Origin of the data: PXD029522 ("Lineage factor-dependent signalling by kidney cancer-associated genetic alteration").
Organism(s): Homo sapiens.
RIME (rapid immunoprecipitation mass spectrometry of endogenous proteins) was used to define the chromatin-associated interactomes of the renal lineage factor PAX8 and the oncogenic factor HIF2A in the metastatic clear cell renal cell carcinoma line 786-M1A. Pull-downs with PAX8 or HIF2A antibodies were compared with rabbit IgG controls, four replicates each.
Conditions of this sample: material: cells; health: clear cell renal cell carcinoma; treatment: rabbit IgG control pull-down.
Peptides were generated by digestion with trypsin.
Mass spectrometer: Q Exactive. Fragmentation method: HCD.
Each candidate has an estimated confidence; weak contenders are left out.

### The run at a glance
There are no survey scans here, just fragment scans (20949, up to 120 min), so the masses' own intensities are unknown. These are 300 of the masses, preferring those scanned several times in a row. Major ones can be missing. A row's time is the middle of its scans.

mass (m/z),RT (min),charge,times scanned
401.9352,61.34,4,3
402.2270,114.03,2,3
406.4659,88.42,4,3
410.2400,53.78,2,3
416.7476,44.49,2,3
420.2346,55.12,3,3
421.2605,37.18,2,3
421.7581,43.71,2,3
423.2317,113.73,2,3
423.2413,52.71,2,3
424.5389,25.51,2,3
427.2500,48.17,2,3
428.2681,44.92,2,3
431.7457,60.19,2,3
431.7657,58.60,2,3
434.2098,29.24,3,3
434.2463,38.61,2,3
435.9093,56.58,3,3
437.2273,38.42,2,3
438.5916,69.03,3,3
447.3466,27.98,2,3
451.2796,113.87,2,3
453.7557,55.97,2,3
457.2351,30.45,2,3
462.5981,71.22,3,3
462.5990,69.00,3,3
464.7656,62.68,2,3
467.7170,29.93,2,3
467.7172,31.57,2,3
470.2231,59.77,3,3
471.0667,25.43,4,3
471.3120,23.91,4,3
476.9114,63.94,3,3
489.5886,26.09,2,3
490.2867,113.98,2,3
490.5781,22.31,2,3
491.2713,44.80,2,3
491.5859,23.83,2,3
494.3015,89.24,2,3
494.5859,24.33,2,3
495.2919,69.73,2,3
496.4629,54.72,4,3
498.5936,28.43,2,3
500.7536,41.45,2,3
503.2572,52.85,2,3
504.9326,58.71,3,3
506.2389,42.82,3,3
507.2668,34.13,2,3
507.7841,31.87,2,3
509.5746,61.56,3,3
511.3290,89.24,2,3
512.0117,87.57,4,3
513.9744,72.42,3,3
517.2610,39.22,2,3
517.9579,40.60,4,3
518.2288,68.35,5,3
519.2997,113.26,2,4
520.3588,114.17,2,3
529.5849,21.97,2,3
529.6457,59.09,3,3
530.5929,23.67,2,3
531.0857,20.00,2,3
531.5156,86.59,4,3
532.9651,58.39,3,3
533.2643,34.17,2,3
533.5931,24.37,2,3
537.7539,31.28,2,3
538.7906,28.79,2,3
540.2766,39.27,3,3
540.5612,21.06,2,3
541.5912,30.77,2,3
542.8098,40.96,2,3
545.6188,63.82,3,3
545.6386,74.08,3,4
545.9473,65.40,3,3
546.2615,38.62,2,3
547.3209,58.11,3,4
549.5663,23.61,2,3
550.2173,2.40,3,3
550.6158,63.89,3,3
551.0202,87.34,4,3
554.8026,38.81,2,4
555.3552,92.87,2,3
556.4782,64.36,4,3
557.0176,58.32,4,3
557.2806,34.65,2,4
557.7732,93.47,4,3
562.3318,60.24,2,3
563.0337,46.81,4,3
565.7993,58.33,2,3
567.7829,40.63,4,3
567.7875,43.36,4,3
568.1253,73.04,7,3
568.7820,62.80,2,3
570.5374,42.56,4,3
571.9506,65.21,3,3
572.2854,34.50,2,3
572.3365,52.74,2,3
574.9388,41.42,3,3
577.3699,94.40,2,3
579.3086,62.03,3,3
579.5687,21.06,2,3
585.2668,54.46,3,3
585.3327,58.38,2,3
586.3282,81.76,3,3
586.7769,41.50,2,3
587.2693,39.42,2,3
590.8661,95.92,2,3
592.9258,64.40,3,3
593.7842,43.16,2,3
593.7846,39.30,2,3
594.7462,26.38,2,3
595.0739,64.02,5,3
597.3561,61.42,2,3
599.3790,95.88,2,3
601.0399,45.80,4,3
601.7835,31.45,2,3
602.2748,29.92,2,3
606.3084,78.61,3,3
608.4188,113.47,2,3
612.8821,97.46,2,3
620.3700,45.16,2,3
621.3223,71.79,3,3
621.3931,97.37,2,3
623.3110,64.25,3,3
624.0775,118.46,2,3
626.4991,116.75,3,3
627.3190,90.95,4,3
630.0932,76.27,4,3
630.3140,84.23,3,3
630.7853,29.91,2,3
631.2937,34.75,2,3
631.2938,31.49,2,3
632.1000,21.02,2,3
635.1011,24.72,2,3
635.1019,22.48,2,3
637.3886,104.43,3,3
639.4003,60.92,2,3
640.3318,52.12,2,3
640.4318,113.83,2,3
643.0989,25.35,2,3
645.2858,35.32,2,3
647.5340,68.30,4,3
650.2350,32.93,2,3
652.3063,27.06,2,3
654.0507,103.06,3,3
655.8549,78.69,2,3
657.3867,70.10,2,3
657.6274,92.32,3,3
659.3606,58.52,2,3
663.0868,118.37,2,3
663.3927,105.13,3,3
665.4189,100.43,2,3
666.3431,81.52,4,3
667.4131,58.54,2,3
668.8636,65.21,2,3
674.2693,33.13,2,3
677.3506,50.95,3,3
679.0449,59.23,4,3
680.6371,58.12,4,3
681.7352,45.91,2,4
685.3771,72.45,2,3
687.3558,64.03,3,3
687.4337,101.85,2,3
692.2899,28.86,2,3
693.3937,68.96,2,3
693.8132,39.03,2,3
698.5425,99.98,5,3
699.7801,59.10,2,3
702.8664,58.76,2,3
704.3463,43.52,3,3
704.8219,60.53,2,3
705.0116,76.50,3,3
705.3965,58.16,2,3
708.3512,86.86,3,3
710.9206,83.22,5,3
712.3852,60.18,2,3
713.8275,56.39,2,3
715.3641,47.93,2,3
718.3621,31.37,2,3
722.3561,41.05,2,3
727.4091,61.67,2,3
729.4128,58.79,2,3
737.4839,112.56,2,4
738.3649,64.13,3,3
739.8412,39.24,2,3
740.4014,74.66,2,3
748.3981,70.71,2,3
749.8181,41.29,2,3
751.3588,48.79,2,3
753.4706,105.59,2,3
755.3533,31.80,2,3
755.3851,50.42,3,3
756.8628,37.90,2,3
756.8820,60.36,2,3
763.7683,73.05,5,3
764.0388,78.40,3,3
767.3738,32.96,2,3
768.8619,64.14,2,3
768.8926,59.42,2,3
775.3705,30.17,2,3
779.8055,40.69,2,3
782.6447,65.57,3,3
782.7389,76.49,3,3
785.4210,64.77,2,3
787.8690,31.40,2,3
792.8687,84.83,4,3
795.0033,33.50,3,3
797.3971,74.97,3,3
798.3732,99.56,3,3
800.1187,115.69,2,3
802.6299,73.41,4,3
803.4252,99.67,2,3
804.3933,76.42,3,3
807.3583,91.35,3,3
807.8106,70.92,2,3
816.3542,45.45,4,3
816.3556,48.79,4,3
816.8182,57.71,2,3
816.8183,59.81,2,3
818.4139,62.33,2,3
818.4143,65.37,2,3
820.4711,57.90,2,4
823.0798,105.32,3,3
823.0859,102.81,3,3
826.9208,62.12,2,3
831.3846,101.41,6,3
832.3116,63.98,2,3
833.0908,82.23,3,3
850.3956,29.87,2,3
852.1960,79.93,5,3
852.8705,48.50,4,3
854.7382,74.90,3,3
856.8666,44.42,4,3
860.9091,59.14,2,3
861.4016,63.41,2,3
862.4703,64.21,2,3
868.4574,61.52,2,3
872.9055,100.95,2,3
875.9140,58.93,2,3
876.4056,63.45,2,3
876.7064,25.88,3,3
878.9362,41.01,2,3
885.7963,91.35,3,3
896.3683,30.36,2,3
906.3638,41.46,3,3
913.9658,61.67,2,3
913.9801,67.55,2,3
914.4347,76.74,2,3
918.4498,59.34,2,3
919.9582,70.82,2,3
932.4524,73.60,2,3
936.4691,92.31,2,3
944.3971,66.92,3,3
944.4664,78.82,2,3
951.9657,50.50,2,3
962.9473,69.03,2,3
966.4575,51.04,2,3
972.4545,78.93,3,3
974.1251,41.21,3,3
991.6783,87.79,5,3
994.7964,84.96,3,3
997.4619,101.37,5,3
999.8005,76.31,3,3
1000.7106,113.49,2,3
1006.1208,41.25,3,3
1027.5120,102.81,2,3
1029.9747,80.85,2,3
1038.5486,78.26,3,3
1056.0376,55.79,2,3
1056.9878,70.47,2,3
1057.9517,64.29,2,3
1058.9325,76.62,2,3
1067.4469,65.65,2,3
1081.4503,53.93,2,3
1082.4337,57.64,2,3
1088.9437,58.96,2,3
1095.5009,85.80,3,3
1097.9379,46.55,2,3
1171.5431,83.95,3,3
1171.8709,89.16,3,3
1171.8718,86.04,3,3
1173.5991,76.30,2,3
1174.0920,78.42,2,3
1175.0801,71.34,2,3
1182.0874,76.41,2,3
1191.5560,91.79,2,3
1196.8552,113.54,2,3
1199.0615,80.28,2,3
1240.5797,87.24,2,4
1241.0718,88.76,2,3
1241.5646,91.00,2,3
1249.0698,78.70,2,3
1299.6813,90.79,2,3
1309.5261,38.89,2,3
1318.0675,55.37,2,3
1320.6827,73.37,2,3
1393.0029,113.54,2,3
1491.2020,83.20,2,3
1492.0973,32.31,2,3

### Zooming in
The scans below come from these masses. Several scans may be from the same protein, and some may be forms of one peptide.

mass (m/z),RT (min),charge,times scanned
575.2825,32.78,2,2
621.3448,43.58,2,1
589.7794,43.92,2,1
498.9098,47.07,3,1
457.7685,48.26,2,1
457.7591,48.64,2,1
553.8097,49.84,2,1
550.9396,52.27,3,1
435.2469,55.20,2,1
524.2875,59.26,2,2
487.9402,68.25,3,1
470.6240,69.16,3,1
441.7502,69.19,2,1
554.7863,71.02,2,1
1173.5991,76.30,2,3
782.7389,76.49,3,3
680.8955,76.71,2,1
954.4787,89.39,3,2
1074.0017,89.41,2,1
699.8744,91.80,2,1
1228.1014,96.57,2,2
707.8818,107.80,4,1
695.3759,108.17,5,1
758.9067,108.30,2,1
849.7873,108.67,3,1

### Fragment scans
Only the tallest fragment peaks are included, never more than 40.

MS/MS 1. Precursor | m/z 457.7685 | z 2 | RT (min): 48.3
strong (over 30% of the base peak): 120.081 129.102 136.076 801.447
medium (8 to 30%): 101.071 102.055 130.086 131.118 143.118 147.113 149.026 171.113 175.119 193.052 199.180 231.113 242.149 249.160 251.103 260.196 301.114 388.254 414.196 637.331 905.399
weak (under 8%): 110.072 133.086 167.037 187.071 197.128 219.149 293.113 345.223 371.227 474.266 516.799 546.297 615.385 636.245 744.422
Peak identities: y1 +K (147.113); y2 +L (260.196); y4 +AG (388.254); b2 +QL (242.149); b4 +DG (414.196); y1-H2O (129.102); y1-NH3 (130.086); y4-NH3 (371.227); b7-H2O (637.331); a1 (101.071)
Peptide: QLDGLAGLK, 98%
From: Histone-lysine N-methyltransferase, H3 lysine-79 specific (DOT1L, Q8TEK3)

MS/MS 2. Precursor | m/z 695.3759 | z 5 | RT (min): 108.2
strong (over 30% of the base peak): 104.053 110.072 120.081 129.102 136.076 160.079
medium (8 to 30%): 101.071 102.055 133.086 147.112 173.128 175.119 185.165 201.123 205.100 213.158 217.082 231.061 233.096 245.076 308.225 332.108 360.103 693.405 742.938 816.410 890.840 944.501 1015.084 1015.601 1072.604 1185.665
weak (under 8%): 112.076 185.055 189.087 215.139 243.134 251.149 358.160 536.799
Peak identities: y1 +R (175.119); y6 (816.410); y7 +K (944.501); y8 +K (1072.604); y8 2+ (536.799); y9 +L (1185.665); y11 2+ +SL (693.405); y12 2+ +V (742.938); y17 2+ (1015.084); b2 +MT (233.096); a2 (205.100); internal-SL-CO (173.128); internal-LV-CO (185.165); internal-TD-CO (189.087); internal-SL (201.123); internal-LV (213.158); internal-EL-CO (215.139); internal-TD (217.082); internal-DD (231.061); internal-EL (243.134); internal-DE (245.076); internal-IH (251.149); internal-TDD (332.108); internal-DEL (358.160); internal-DDE (360.103); immonium Q (101.071); immonium E (102.055); immonium M (104.053); immonium H (110.072); immonium F (120.081); immonium Y (136.076)
Peptide: MTDDELVYNIHLAVNFLVSLLKKNWQNVR, 90%
From: Large ribosomal subunit protein uL1 (RPL10A, P62906)

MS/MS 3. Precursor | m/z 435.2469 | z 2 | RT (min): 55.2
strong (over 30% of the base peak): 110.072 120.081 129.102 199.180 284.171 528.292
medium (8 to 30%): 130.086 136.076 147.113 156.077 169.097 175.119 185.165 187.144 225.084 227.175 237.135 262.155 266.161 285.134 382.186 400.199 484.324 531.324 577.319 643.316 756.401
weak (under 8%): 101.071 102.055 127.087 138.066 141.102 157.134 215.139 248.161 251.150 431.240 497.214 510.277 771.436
Peak identities: y1 +K (147.113); y2 +H (284.171); y3 +F (431.240); y4 +P (528.292); y5 +D (643.316); y6 +I (756.401); b2 +LI (227.175); y1-H2O (129.102); y1-NH3 (130.086); y2-H2O (266.161); a2 (199.180); internal-FH (285.134); internal-PFH (382.186); internal-DPFH (497.214); immonium H (110.072); immonium F (120.081)
Peptide: LIDPFHK, 99%
From: Large ribosomal subunit protein eL15 (RPL15, P61313)

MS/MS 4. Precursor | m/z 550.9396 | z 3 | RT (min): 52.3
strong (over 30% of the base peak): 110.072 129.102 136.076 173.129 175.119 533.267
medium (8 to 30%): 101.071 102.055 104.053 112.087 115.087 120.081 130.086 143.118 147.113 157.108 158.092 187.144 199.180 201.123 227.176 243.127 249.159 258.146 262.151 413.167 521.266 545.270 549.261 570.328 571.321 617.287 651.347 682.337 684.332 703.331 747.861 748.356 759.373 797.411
Peak identities: y1 +R (175.119); y2 +S (262.151); y5 +PSS (533.267); y14 2+ (682.337); y15 2+ +M (747.861); b5 (549.261); b7 +PG (703.331); y1-H2O (157.108); y1-NH3 (158.092); y7-NH3 (759.373); a5 (521.266); precursor-NH3 3+ (545.270); immonium M (104.053); immonium R-NH3 (112.087); immonium F (120.081); y15 2+ isotope (748.356)
Peptide: RMFGGPGTASRPSSSR, 90%
From: Vimentin (VIM, P08670)

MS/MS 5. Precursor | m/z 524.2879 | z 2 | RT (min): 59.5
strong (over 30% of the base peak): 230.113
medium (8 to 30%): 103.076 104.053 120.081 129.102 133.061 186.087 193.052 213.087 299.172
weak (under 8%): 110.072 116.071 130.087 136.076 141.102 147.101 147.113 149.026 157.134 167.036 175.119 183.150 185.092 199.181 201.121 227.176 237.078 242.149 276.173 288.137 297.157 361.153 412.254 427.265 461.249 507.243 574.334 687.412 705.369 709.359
Peak identities: y1 +K (147.113); y5 (687.412); b2 +TQ (230.113); b3 +M (361.153); y1-H2O (129.102); y1-NH3 (130.087); b2-NH3 (213.087); internal-LL-CO (199.181); internal-LL (227.176); internal-QL (242.149); immonium M (104.053)
Peptide: TQMWQLLK, 85% or something unlisted, 15%
From: GON-4-like protein (GON4L, Q3T8J9)

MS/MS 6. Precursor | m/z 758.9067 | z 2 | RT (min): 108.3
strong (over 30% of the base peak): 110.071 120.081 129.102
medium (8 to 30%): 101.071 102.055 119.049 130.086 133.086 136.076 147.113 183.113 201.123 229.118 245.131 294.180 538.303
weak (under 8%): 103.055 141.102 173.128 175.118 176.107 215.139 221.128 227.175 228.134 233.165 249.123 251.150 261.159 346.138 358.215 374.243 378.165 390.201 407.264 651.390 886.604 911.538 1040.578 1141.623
Peak identities: y1 +K (147.113); y2 +F (294.180); y3 +I (407.264); y4 +M (538.303); y5 +L (651.390); y7 +FL (911.538); y8 +E (1040.578); y9 +T (1141.623); b2 +LD (229.118); y1-H2O (129.102); y1-NH3 (130.086); a2 (201.123); internal-FT-CO (221.128); internal-LL (227.175); internal-FL-CO (233.165); internal-LM (245.131); internal-FT (249.123); internal-FL (261.159); internal-LLM (358.215); internal-FLL (374.243); internal-FTE (378.165); internal-EFL (390.201); immonium E (102.055); immonium F (120.081)
Peptide: LDFTEFLLMIFK, 99%
From: Filaggrin-2 (FLG2, Q5D862), a common contaminant

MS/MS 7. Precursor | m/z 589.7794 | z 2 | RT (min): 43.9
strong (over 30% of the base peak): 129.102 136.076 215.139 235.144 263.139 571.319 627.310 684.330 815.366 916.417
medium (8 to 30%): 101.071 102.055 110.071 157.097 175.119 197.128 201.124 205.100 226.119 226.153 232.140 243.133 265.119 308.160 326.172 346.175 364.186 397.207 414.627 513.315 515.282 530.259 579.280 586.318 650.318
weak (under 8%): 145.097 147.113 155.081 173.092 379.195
Peak identities: y4 (530.259); y5 +P (627.310); y6 +G (684.330); y7 +M (815.366); y8 +T (916.417); b2 +VY (263.139); b3 +T (364.186); b3-H2O (346.175); a2 (235.144); internal-GP (155.081); internal-YT (265.119); immonium E (102.055); immonium Y (136.076)
Peptide: VYTMGPPREE, 99%

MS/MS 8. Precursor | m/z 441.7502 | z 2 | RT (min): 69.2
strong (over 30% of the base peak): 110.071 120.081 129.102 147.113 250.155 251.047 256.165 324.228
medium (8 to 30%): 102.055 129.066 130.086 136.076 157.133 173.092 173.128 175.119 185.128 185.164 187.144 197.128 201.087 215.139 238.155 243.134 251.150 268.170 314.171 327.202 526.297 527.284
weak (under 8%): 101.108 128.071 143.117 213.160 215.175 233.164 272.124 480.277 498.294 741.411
Peak identities: y1 +K (147.113); b2 +IE (243.134); b3 +A (314.171); y1-H2O (129.102); y1-NH3 (130.086); a2 (215.139); immonium K (101.108); immonium E (102.055)
Peptide: IEALPPDK, 85% or something unlisted, 15%
From: DENN domain-containing protein 2C (DENND2C, Q68D51) (or a close relative)

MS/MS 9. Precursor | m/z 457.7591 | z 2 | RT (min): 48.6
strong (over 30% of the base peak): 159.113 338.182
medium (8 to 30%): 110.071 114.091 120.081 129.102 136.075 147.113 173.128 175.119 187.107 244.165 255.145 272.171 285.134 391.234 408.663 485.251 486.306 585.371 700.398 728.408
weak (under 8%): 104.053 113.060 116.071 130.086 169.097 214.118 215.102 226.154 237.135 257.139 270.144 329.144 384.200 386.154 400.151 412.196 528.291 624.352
Peak identities: y1 +K (147.113); y3 +IM (391.234); y4 +H (528.291); y6 +TV (728.408); b2 +VS (187.107); y1-H2O (129.102); y1-NH3 (130.086); b2-H2O (169.097); b3-H2O (270.144); a2 (159.113); internal-TVH (338.182); immonium M (104.053); immonium H (110.071)
Peptide: VSTVHIMK, 85% or something unlisted, 15%
From: Arf-GAP with GTPase, ANK repeat and PH domain-containing protein 4 (AGAP4, Q96P64) (or a close relative)
Looks chimeric with: GGVDVTLPR, charge 2, m/z 457.26; its peaks: y1 (175.119); b3 (214.118); y2 (272.171); b4 (329.144); y5 (585.371); y6 (700.398)

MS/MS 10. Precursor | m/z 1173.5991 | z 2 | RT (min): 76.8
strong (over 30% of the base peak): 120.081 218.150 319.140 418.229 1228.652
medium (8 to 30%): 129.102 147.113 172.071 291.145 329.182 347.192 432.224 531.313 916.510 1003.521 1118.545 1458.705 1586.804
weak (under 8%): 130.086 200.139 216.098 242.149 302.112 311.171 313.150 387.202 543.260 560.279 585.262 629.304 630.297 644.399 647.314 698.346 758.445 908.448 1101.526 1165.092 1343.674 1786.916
Peak identities: y1 +K (147.113); y2 +A (218.150); y3 +E (347.192); y4 +A (418.229); y5 +L (531.313); y6 +L (644.399); y7 +N (758.445); y9 +SA (916.510); y12 +PSQ (1228.652); y13 +D (1343.674); y14 +D (1458.705); y15 +K (1586.804); y17 +SL (1786.916); b2 +NG (172.071); b3 +F (319.140); b4 +I (432.224); b5 +Q (560.279); b6 +S (647.314); b9 +LKD (1003.521); b10 +D (1118.545); b17 2+ (908.448); y1-H2O (129.102); y1-NH3 (130.086); y2-H2O (200.139); y3-H2O (329.182); b3-NH3 (302.112); b5-NH3 (543.260); b6-H2O (629.304); b10-NH3 (1101.526); a3 (291.145); precursor-NH3 2+ (1165.092); internal-QS (216.098); internal-IQ (242.149); internal-PSQ (313.150); internal-PSQSAN (585.262); immonium F (120.081)
Peptide: NGFIQSLKDDPSQSANLLAEAK, 99%
From: Immunoglobulin G-binding protein A (spa, P38507, Staphylococcus aureus), a common contaminant

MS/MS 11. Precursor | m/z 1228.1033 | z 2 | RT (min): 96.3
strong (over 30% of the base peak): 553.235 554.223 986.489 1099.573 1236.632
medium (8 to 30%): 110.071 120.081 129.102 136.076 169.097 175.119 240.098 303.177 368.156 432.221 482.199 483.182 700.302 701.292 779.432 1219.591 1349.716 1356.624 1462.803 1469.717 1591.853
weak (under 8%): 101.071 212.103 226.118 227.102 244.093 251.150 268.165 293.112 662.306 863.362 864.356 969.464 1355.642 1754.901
Peak identities: none made
Peptide: none found

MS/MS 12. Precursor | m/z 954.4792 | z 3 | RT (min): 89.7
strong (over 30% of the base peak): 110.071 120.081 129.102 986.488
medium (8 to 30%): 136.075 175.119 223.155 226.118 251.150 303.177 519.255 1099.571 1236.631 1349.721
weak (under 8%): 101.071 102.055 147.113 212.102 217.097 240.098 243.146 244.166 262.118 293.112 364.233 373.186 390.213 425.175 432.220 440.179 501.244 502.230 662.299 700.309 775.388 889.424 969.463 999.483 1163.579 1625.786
Peak identities: y1 +R (175.119); y2 +Q (303.177); y3 +E (432.220); y8 (986.488); y9 +L (1099.571); y10 +H (1236.631); y11 +L (1349.721); b2 +FN (262.118); b3 +K (390.213); b4 +E (519.255); b11 2+ (700.309); b13 +IL (1625.786); y8-NH3 (969.463); y19-NH3 2+ (1163.579); b3-NH3 (373.186); b4-H2O (501.244); b4-NH3 (502.230); internal-PN (212.102); internal-LH-CO (223.155); internal-NK (243.146); internal-LH (251.150); internal-YE (293.112); internal-ILH (364.233); internal-FYE (440.179); immonium Q (101.071); immonium E (102.055); immonium H (110.071); immonium F (120.081); immonium Y (136.075)
Peptide: FNKEQQNAFYEILHLPNLTEEQR, 99%
From: Immunoglobulin G-binding protein A (spa, P38507, Staphylococcus aureus), a common contaminant

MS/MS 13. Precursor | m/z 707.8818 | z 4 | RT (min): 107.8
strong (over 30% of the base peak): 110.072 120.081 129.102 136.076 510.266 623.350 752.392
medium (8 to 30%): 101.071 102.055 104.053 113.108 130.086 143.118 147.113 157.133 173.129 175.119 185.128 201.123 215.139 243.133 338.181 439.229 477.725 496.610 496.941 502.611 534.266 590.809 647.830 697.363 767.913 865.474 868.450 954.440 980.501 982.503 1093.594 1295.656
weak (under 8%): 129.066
Peak identities: y1 +R (175.119); y2 +Y (338.181); y3 +T (439.229); y4 +A (510.266); y5 +I (623.350); y6 +E (752.392); y7 +I (865.474); y8 +D (980.501); y9 +L (1093.594); a1 (101.071); immonium E (102.055); immonium M (104.053); immonium Y (136.076)
Peptide: QLREYQELM[+15.9949]NVKLALDIEIATYR at M+3, 85% or something unlisted, 15%
From: Keratin, type II cytoskeletal 8 (KRT8, P05787) (or a close relative)

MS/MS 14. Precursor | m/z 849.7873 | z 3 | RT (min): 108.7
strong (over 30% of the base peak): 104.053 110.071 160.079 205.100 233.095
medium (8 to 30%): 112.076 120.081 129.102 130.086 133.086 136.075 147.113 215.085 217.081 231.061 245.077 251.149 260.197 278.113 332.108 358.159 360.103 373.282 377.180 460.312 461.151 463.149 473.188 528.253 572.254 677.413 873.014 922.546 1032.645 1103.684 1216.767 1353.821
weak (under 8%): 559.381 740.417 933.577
Peak identities: y1 +K (147.113); y2 +L (260.197); y3 +L (373.282); y4 +S (460.312); y5 +V (559.381); y8 +NFL (933.577); y9 +V (1032.645); y10 +A (1103.684); y11 +L (1216.767); y12 +H (1353.821); y12 2+ (677.413); b2 +MT (233.095); b4 +DD (463.149); y1-H2O (129.102); y1-NH3 (130.086); b2-H2O (215.085); a2 (205.100); internal-TD (217.081); internal-DD (231.061); internal-DE (245.077); internal-IH (251.149); internal-YN (278.113); internal-TDD (332.108); internal-DEL (358.159); internal-DDE (360.103); internal-VYN (377.180); internal-TDDE (461.151); internal-DDEL (473.188); internal-YNIH (528.253); immonium M (104.053); immonium H (110.071); immonium F (120.081); immonium Y (136.075)
Peptide: MTDDELVYNIHLAVNFLVSLLK, 99%
From: Large ribosomal subunit protein uL1 (RPL10A, P62906)

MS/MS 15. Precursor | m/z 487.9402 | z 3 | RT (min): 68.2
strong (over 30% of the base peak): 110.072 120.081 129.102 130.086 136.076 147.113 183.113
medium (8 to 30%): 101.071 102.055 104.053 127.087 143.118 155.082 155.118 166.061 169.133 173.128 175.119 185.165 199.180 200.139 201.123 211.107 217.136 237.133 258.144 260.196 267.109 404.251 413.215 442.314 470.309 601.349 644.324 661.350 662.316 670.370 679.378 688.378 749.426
Peak identities: y1 +K (147.113); y2 +L (260.196); y4 +SG (404.251); y6 +QE (661.350); b4 (470.309); b5 +M (601.349); b6 +S (688.378); y1-H2O (129.102); y1-NH3 (130.086); y5-H2O 2+ (258.144); y6-NH3 (644.324); b2-NH3 2+ (127.087); b6-H2O (670.370); a4 (442.314); immonium Q (101.071); immonium E (102.055); immonium M (104.053)
Peptide: RLTVMSLQESGLK, 99%
From: Filamin-B (FLNB, O75369)

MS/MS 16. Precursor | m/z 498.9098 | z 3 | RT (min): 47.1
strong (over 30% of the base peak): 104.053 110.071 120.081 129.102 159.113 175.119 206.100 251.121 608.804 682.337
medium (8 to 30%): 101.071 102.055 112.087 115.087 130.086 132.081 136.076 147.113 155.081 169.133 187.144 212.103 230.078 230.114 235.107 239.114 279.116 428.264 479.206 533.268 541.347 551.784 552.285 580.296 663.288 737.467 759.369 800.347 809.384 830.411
Against scan 4, the neutral mass is about 156.09 Da lighter. The peaks in common include that scan's y1, y5 and y14 2+.
Peak identities: y1 +R (175.119); y5 (533.268); y11 2+ (551.784); y12 2+ +G (580.296); y13 2+ +G (608.804); y14 2+ +F (682.337); b2 +MF (279.116); y7-NH3 (759.369); y8-NH3 (830.411); a2 (251.121); internal-GP (155.081); internal-GGP (212.103); internal-GTA (230.114); immonium M (104.053); immonium R-NH3 (112.087); immonium F (120.081); y11 2+ isotope (552.285)
Peptide: MFGGPGTASRPSSSR, 90%
From: Vimentin (VIM, P08670)

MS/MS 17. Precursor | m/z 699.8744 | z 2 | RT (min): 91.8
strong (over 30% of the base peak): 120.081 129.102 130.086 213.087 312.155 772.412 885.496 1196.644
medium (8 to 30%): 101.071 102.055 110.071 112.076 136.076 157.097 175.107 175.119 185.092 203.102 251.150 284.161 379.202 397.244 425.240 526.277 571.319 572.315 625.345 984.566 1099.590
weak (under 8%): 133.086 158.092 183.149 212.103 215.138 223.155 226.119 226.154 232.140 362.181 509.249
Peak identities: y1 +R (175.119); y4 +FGF (526.277); y5 +V (625.345); y6 +F (772.412); y7 +I (885.496); y8 +V (984.566); y9 +D (1099.590); y10 +P (1196.644); b2 +TT (203.102); y1-NH3 (158.092); y3-NH3 (362.181); y4-NH3 (509.249); b2-H2O (185.092); a2 (175.107); internal-PD (213.087); internal-PDV (312.155); internal-PDVI (425.240); immonium F (120.081)
Peptide: TTPDVIFVFGFR, 99%
From: Small ribosomal subunit protein eS24 (RPS24, P62847)

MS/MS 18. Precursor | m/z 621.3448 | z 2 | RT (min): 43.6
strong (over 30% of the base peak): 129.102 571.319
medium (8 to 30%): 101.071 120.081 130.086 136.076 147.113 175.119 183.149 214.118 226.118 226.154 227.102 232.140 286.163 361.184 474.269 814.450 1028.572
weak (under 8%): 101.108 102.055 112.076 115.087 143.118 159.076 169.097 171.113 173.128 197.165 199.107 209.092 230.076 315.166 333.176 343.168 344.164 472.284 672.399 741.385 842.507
Peak identities: y1 +K (147.113); y3 +GE (333.176); y9 (1028.572); b2 +VN (214.118); b3 +T (315.166); y1-H2O (129.102); y1-NH3 (130.086); immonium K (101.108); immonium E (102.055)
Peptide: VNTLIRPDGEK, 90%
From: Large ribosomal subunit protein uL23 (RPL23A, P62750)

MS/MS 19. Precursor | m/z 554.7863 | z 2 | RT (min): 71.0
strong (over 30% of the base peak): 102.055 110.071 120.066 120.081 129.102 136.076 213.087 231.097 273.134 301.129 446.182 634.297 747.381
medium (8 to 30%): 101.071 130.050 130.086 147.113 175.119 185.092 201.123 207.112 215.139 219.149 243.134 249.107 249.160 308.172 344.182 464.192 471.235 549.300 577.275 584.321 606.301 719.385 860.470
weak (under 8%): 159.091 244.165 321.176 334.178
Peak identities: y1 +T (120.066); y2 +E (249.107); b2 +HY (301.129); b3 +Y (464.192); b4 +I (577.275); b5 +G (634.297); b6 +I (747.381); b7 +I (860.470); y1-H2O (102.055); y2-H2O (231.097); y3-H2O (344.182); b3-H2O (446.182); a2 (273.134); a5 (606.301); a6 (719.385); internal-IE-CO (215.139); internal-IE (243.134); internal-YIG (334.178); immonium H (110.071); immonium Y (136.076)
Peptide: HYYIGIIET, 99%
From: Ceruloplasmin (CP, P00450)

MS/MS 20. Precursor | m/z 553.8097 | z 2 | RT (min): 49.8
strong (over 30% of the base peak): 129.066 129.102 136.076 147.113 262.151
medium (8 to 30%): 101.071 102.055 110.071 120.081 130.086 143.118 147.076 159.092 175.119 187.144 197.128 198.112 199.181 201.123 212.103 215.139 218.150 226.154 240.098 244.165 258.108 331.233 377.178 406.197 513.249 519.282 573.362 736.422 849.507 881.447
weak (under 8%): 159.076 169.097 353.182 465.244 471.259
Peak identities: y1 +K (147.113); y2 +A (218.150); y3 +L (331.233); y5 +LE (573.362); y6 +Y (736.422); y7 +L (849.507); b2 +QE (258.108); y1-H2O (129.102); y1-NH3 (130.086); y2-NH3 (201.123); b2-H2O (240.098); b3-H2O (353.182); a1 (101.071); internal-ELY (406.197); internal-ELYL (519.282); immonium E (102.055); immonium Y (136.076)
Peptide: QELYLELAK, 55% or QLEYLELAK, 20% or something unlisted, 25%

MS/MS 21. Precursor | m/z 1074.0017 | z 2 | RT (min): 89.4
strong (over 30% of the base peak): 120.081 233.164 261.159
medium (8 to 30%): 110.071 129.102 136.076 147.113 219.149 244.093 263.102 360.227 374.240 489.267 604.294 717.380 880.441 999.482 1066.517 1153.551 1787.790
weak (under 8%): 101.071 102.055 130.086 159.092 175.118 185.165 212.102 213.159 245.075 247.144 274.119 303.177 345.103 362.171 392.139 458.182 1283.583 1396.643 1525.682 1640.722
Peak identities: y1 +K (147.113); y3 +NI (374.240); y4 +D (489.267); y5 +D (604.294); y6 +L (717.380); y7 +Y (880.441); y8 +W (1066.517); y9 +S (1153.551); y11 +NE (1396.643); y12 +E (1525.682); y13 +D (1640.722); y14 +F (1787.790); b2 +FL (261.159); b3 +V (360.227); y1-H2O (129.102); y1-NH3 (130.086); a2 (233.164); internal-LV-CO (185.165); internal-LV (213.159); internal-VF-CO (219.149); internal-EN (244.093); internal-DE (245.075); internal-VF (247.144); internal-FD (263.102); internal-SW (274.119); internal-DDN (345.103); internal-VFD (362.171); immonium E (102.055); immonium F (120.081); immonium Y (136.076); immonium W (159.092)
Peptide: FLVFDENESWYLDDNIK, 99%
From: Ceruloplasmin (CP, P00450)

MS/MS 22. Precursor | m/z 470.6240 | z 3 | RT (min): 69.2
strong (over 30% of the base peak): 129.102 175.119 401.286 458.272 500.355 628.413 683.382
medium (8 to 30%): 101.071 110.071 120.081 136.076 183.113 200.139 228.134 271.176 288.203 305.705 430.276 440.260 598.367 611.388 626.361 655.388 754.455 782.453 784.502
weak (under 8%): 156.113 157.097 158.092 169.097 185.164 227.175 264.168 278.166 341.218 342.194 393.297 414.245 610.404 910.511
Peak identities: y1 +R (175.119); y2 +L (288.203); y3 +I (401.286); y4 +V (500.355); y5 +Q (628.413); y7 +GV (784.502); b4 (458.272); b5 2+ +P (278.166); b6 +A (626.361); b7 +G (683.382); b7 2+ (342.194); b8 +V (782.453); b9 +Q (910.511); y1-NH3 (158.092); y2-NH3 (271.176); y5-NH3 (611.388); b4-H2O (440.260); a4 (430.276); a6 (598.367); a7 (655.388); a8 (754.455); internal-GV-CO (129.102); internal-GV (157.097); internal-PA (169.097); internal-VQ-CO (200.139); internal-IL (227.175); internal-VQ (228.134); internal-QVI (341.218); immonium Q (101.071)
Peptide: RLSTPAGVQVILR, 99%
From: Large ribosomal subunit protein bL34m (MRPL34, Q9BQ48)

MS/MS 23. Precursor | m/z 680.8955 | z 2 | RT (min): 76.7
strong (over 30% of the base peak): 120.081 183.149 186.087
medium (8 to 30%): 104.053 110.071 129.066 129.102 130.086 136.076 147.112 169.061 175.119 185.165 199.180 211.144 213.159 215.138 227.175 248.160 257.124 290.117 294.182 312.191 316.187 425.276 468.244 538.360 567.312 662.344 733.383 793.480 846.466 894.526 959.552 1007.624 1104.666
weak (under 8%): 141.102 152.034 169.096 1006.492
Peak identities: y1 +K (147.112); y2 +T (248.160); y4 +GY (468.244); y5 +V (567.312); y7 +LL (793.480); y8 +T (894.526); y10 +PL (1104.666); b2 +GQ (186.087); b3 +A (257.124); y1-H2O (129.102); y1-NH3 (130.086); b2-NH3 (169.061); internal-AP-CO (141.102); internal-AP (169.096); internal-PL-CO (183.149); internal-LV-CO (185.165); internal-LL-CO (199.180); internal-PL (211.144); internal-LV (213.159); internal-LT (215.138); internal-LL (227.175); internal-PLT-H2O (294.182); internal-PLT (312.191); internal-PLTL (425.276); internal-PLTLL (538.360); immonium Y (136.076)
Peptide: GQAPLTLLVGYTK, 99%
From: Vitamin D-binding protein (GC, Q3MHN5, Bos taurus), a common contaminant

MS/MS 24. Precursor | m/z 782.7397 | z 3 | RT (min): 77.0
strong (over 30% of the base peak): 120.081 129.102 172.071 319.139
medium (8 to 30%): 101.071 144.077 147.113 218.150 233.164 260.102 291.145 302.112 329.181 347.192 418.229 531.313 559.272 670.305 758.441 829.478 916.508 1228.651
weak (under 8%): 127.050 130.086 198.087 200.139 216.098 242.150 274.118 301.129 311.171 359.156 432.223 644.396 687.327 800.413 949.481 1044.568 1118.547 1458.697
Same neutral mass as scan 10, in a different charge state and at about the same time. The peaks in common include scan 10's y3, y4, y5, y6, y7, y9, y12 and y14.
Peak identities: y1 +K (147.113); y2 +A (218.150); y3 +E (347.192); y4 +A (418.229); y5 +L (531.313); y6 +L (644.396); y7 +N (758.441); y8 +A (829.478); y9 +S (916.508); y10 +Q (1044.568); y12 +PS (1228.651); y14 +DD (1458.697); b2 +NG (172.071); b3 +F (319.139); b4 +I (432.223); b10 (1118.547); y1-H2O (129.102); y1-NH3 (130.086); y2-H2O (200.139); y3-H2O (329.181); y18-NH3 2+ (949.481); b3-H2O (301.129); b3-NH3 (302.112); a2 (144.077); a3 (291.145); internal-QS-H2O (198.087); internal-QS (216.098); internal-IQ (242.150); internal-KDD (359.156); immonium Q (101.071); immonium F (120.081)
Peptide: NGFIQSLKDDPSQSANLLAEAK, 99%
From: Immunoglobulin G-binding protein A (spa, P38507, Staphylococcus aureus), a common contaminant

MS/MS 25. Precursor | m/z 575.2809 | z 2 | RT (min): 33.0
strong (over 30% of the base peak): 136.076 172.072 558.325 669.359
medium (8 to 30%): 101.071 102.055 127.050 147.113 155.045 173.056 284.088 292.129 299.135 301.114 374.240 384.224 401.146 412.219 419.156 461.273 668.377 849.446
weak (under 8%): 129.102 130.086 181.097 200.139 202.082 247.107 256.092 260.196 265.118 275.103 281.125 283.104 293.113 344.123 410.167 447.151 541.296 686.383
Peak identities: y1 +K (147.113); y2 +I (260.196); y3 +N (374.240); y4 +S (461.273); y5 +P (558.325); y6 +Q (686.383); y7 +Y (849.446); b2 +GN (172.072); b3 +E (301.114); y1-H2O (129.102); y1-NH3 (130.086); y5-NH3 (541.296); y6-H2O (668.377); y6-NH3 (669.359); b2-NH3 (155.045); b3-H2O (283.104); b3-NH3 (284.088); b4-NH3 (447.151); internal-SN (202.082); internal-EY-CO (265.118); internal-EY-H2O (275.103); internal-PSN-H2O (281.125); internal-YQ (292.129); internal-EY (293.113); internal-PSN (299.135); internal-PSNI (412.219); immonium Q (101.071); immonium E (102.055); immonium Y (136.076)
Peptide: GNEYQPSNIK, 99%
From: Large ribosomal subunit protein bL34m (MRPL34, Q9BQ48)

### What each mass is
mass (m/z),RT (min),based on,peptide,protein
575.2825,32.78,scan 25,GNEYQPSNIK,MRPL34
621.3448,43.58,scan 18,VNTLIRPDGEK,RPL23A
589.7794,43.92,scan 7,VYTMGPPREE,-
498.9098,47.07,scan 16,MFGGPGTASRPSSSR,VIM
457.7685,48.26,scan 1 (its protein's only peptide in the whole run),QLDGLAGLK,DOT1L (rests on one peptide)
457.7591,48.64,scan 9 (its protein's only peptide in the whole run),VSTVHIMK,AGAP4 (or a close relative) (rests on one peptide)
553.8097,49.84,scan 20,QELYLELAK (uncertain),-
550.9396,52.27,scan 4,RMFGGPGTASRPSSSR,VIM
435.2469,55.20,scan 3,LIDPFHK,RPL15
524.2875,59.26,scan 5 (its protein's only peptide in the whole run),TQMWQLLK,GON4L (rests on one peptide)
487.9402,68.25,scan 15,RLTVMSLQESGLK,FLNB
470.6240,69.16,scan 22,RLSTPAGVQVILR,MRPL34
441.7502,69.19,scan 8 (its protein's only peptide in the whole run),IEALPPDK,DENND2C (or a close relative) (rests on one peptide)
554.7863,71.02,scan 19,HYYIGIIET,CP
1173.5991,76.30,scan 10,NGFIQSLKDDPSQSANLLAEAK,"spa of Staphylococcus aureus, a contaminant"
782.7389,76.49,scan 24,NGFIQSLKDDPSQSANLLAEAK,"spa of Staphylococcus aureus, a contaminant"
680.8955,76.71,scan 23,GQAPLTLLVGYTK,"GC of Bos taurus, a contaminant"
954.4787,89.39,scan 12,FNKEQQNAFYEILHLPNLTEEQR,"spa of Staphylococcus aureus, a contaminant"
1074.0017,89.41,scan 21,FLVFDENESWYLDDNIK,CP
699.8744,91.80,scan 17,TTPDVIFVFGFR,RPS24
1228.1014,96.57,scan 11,unknown,-
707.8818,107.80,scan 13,QLREYQELM[+15.9949]NVKLALDIEIATYR at M+3,KRT8 (or a close relative)
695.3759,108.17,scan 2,MTDDELVYNIHLAVNFLVSLLKKNWQNVR,RPL10A
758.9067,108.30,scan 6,LDFTEFLLMIFK,"FLG2, a contaminant"
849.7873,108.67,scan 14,MTDDELVYNIHLAVNFLVSLLK,RPL10A

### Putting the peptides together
- Scans 2 and 14: 2 peptides of Large ribosomal subunit protein uL1 (RPL10A, P62906). These scans cover residues 174-202 of its 217 residues.
- Scans 4 and 16: 2 peptides of Vimentin (VIM, P08670). These scans cover residues 13-28 of its 466 residues.
- Scans 10, 12 and 24: 2 peptides of Immunoglobulin G-binding protein A (spa, P38507, Staphylococcus aureus), a common contaminant. These scans cover residues 181-202 and 274-296 of its 508 residues.
- Scans 19 and 21: 2 peptides of Ceruloplasmin (CP, P00450). These scans cover residues 23-31 and 920-936 of its 1065 residues.
- Scans 22 and 25: 2 peptides of Large ribosomal subunit protein bL34m (MRPL34, Q9BQ48). These scans cover residues 50-59 and 69-81 of its 92 residues.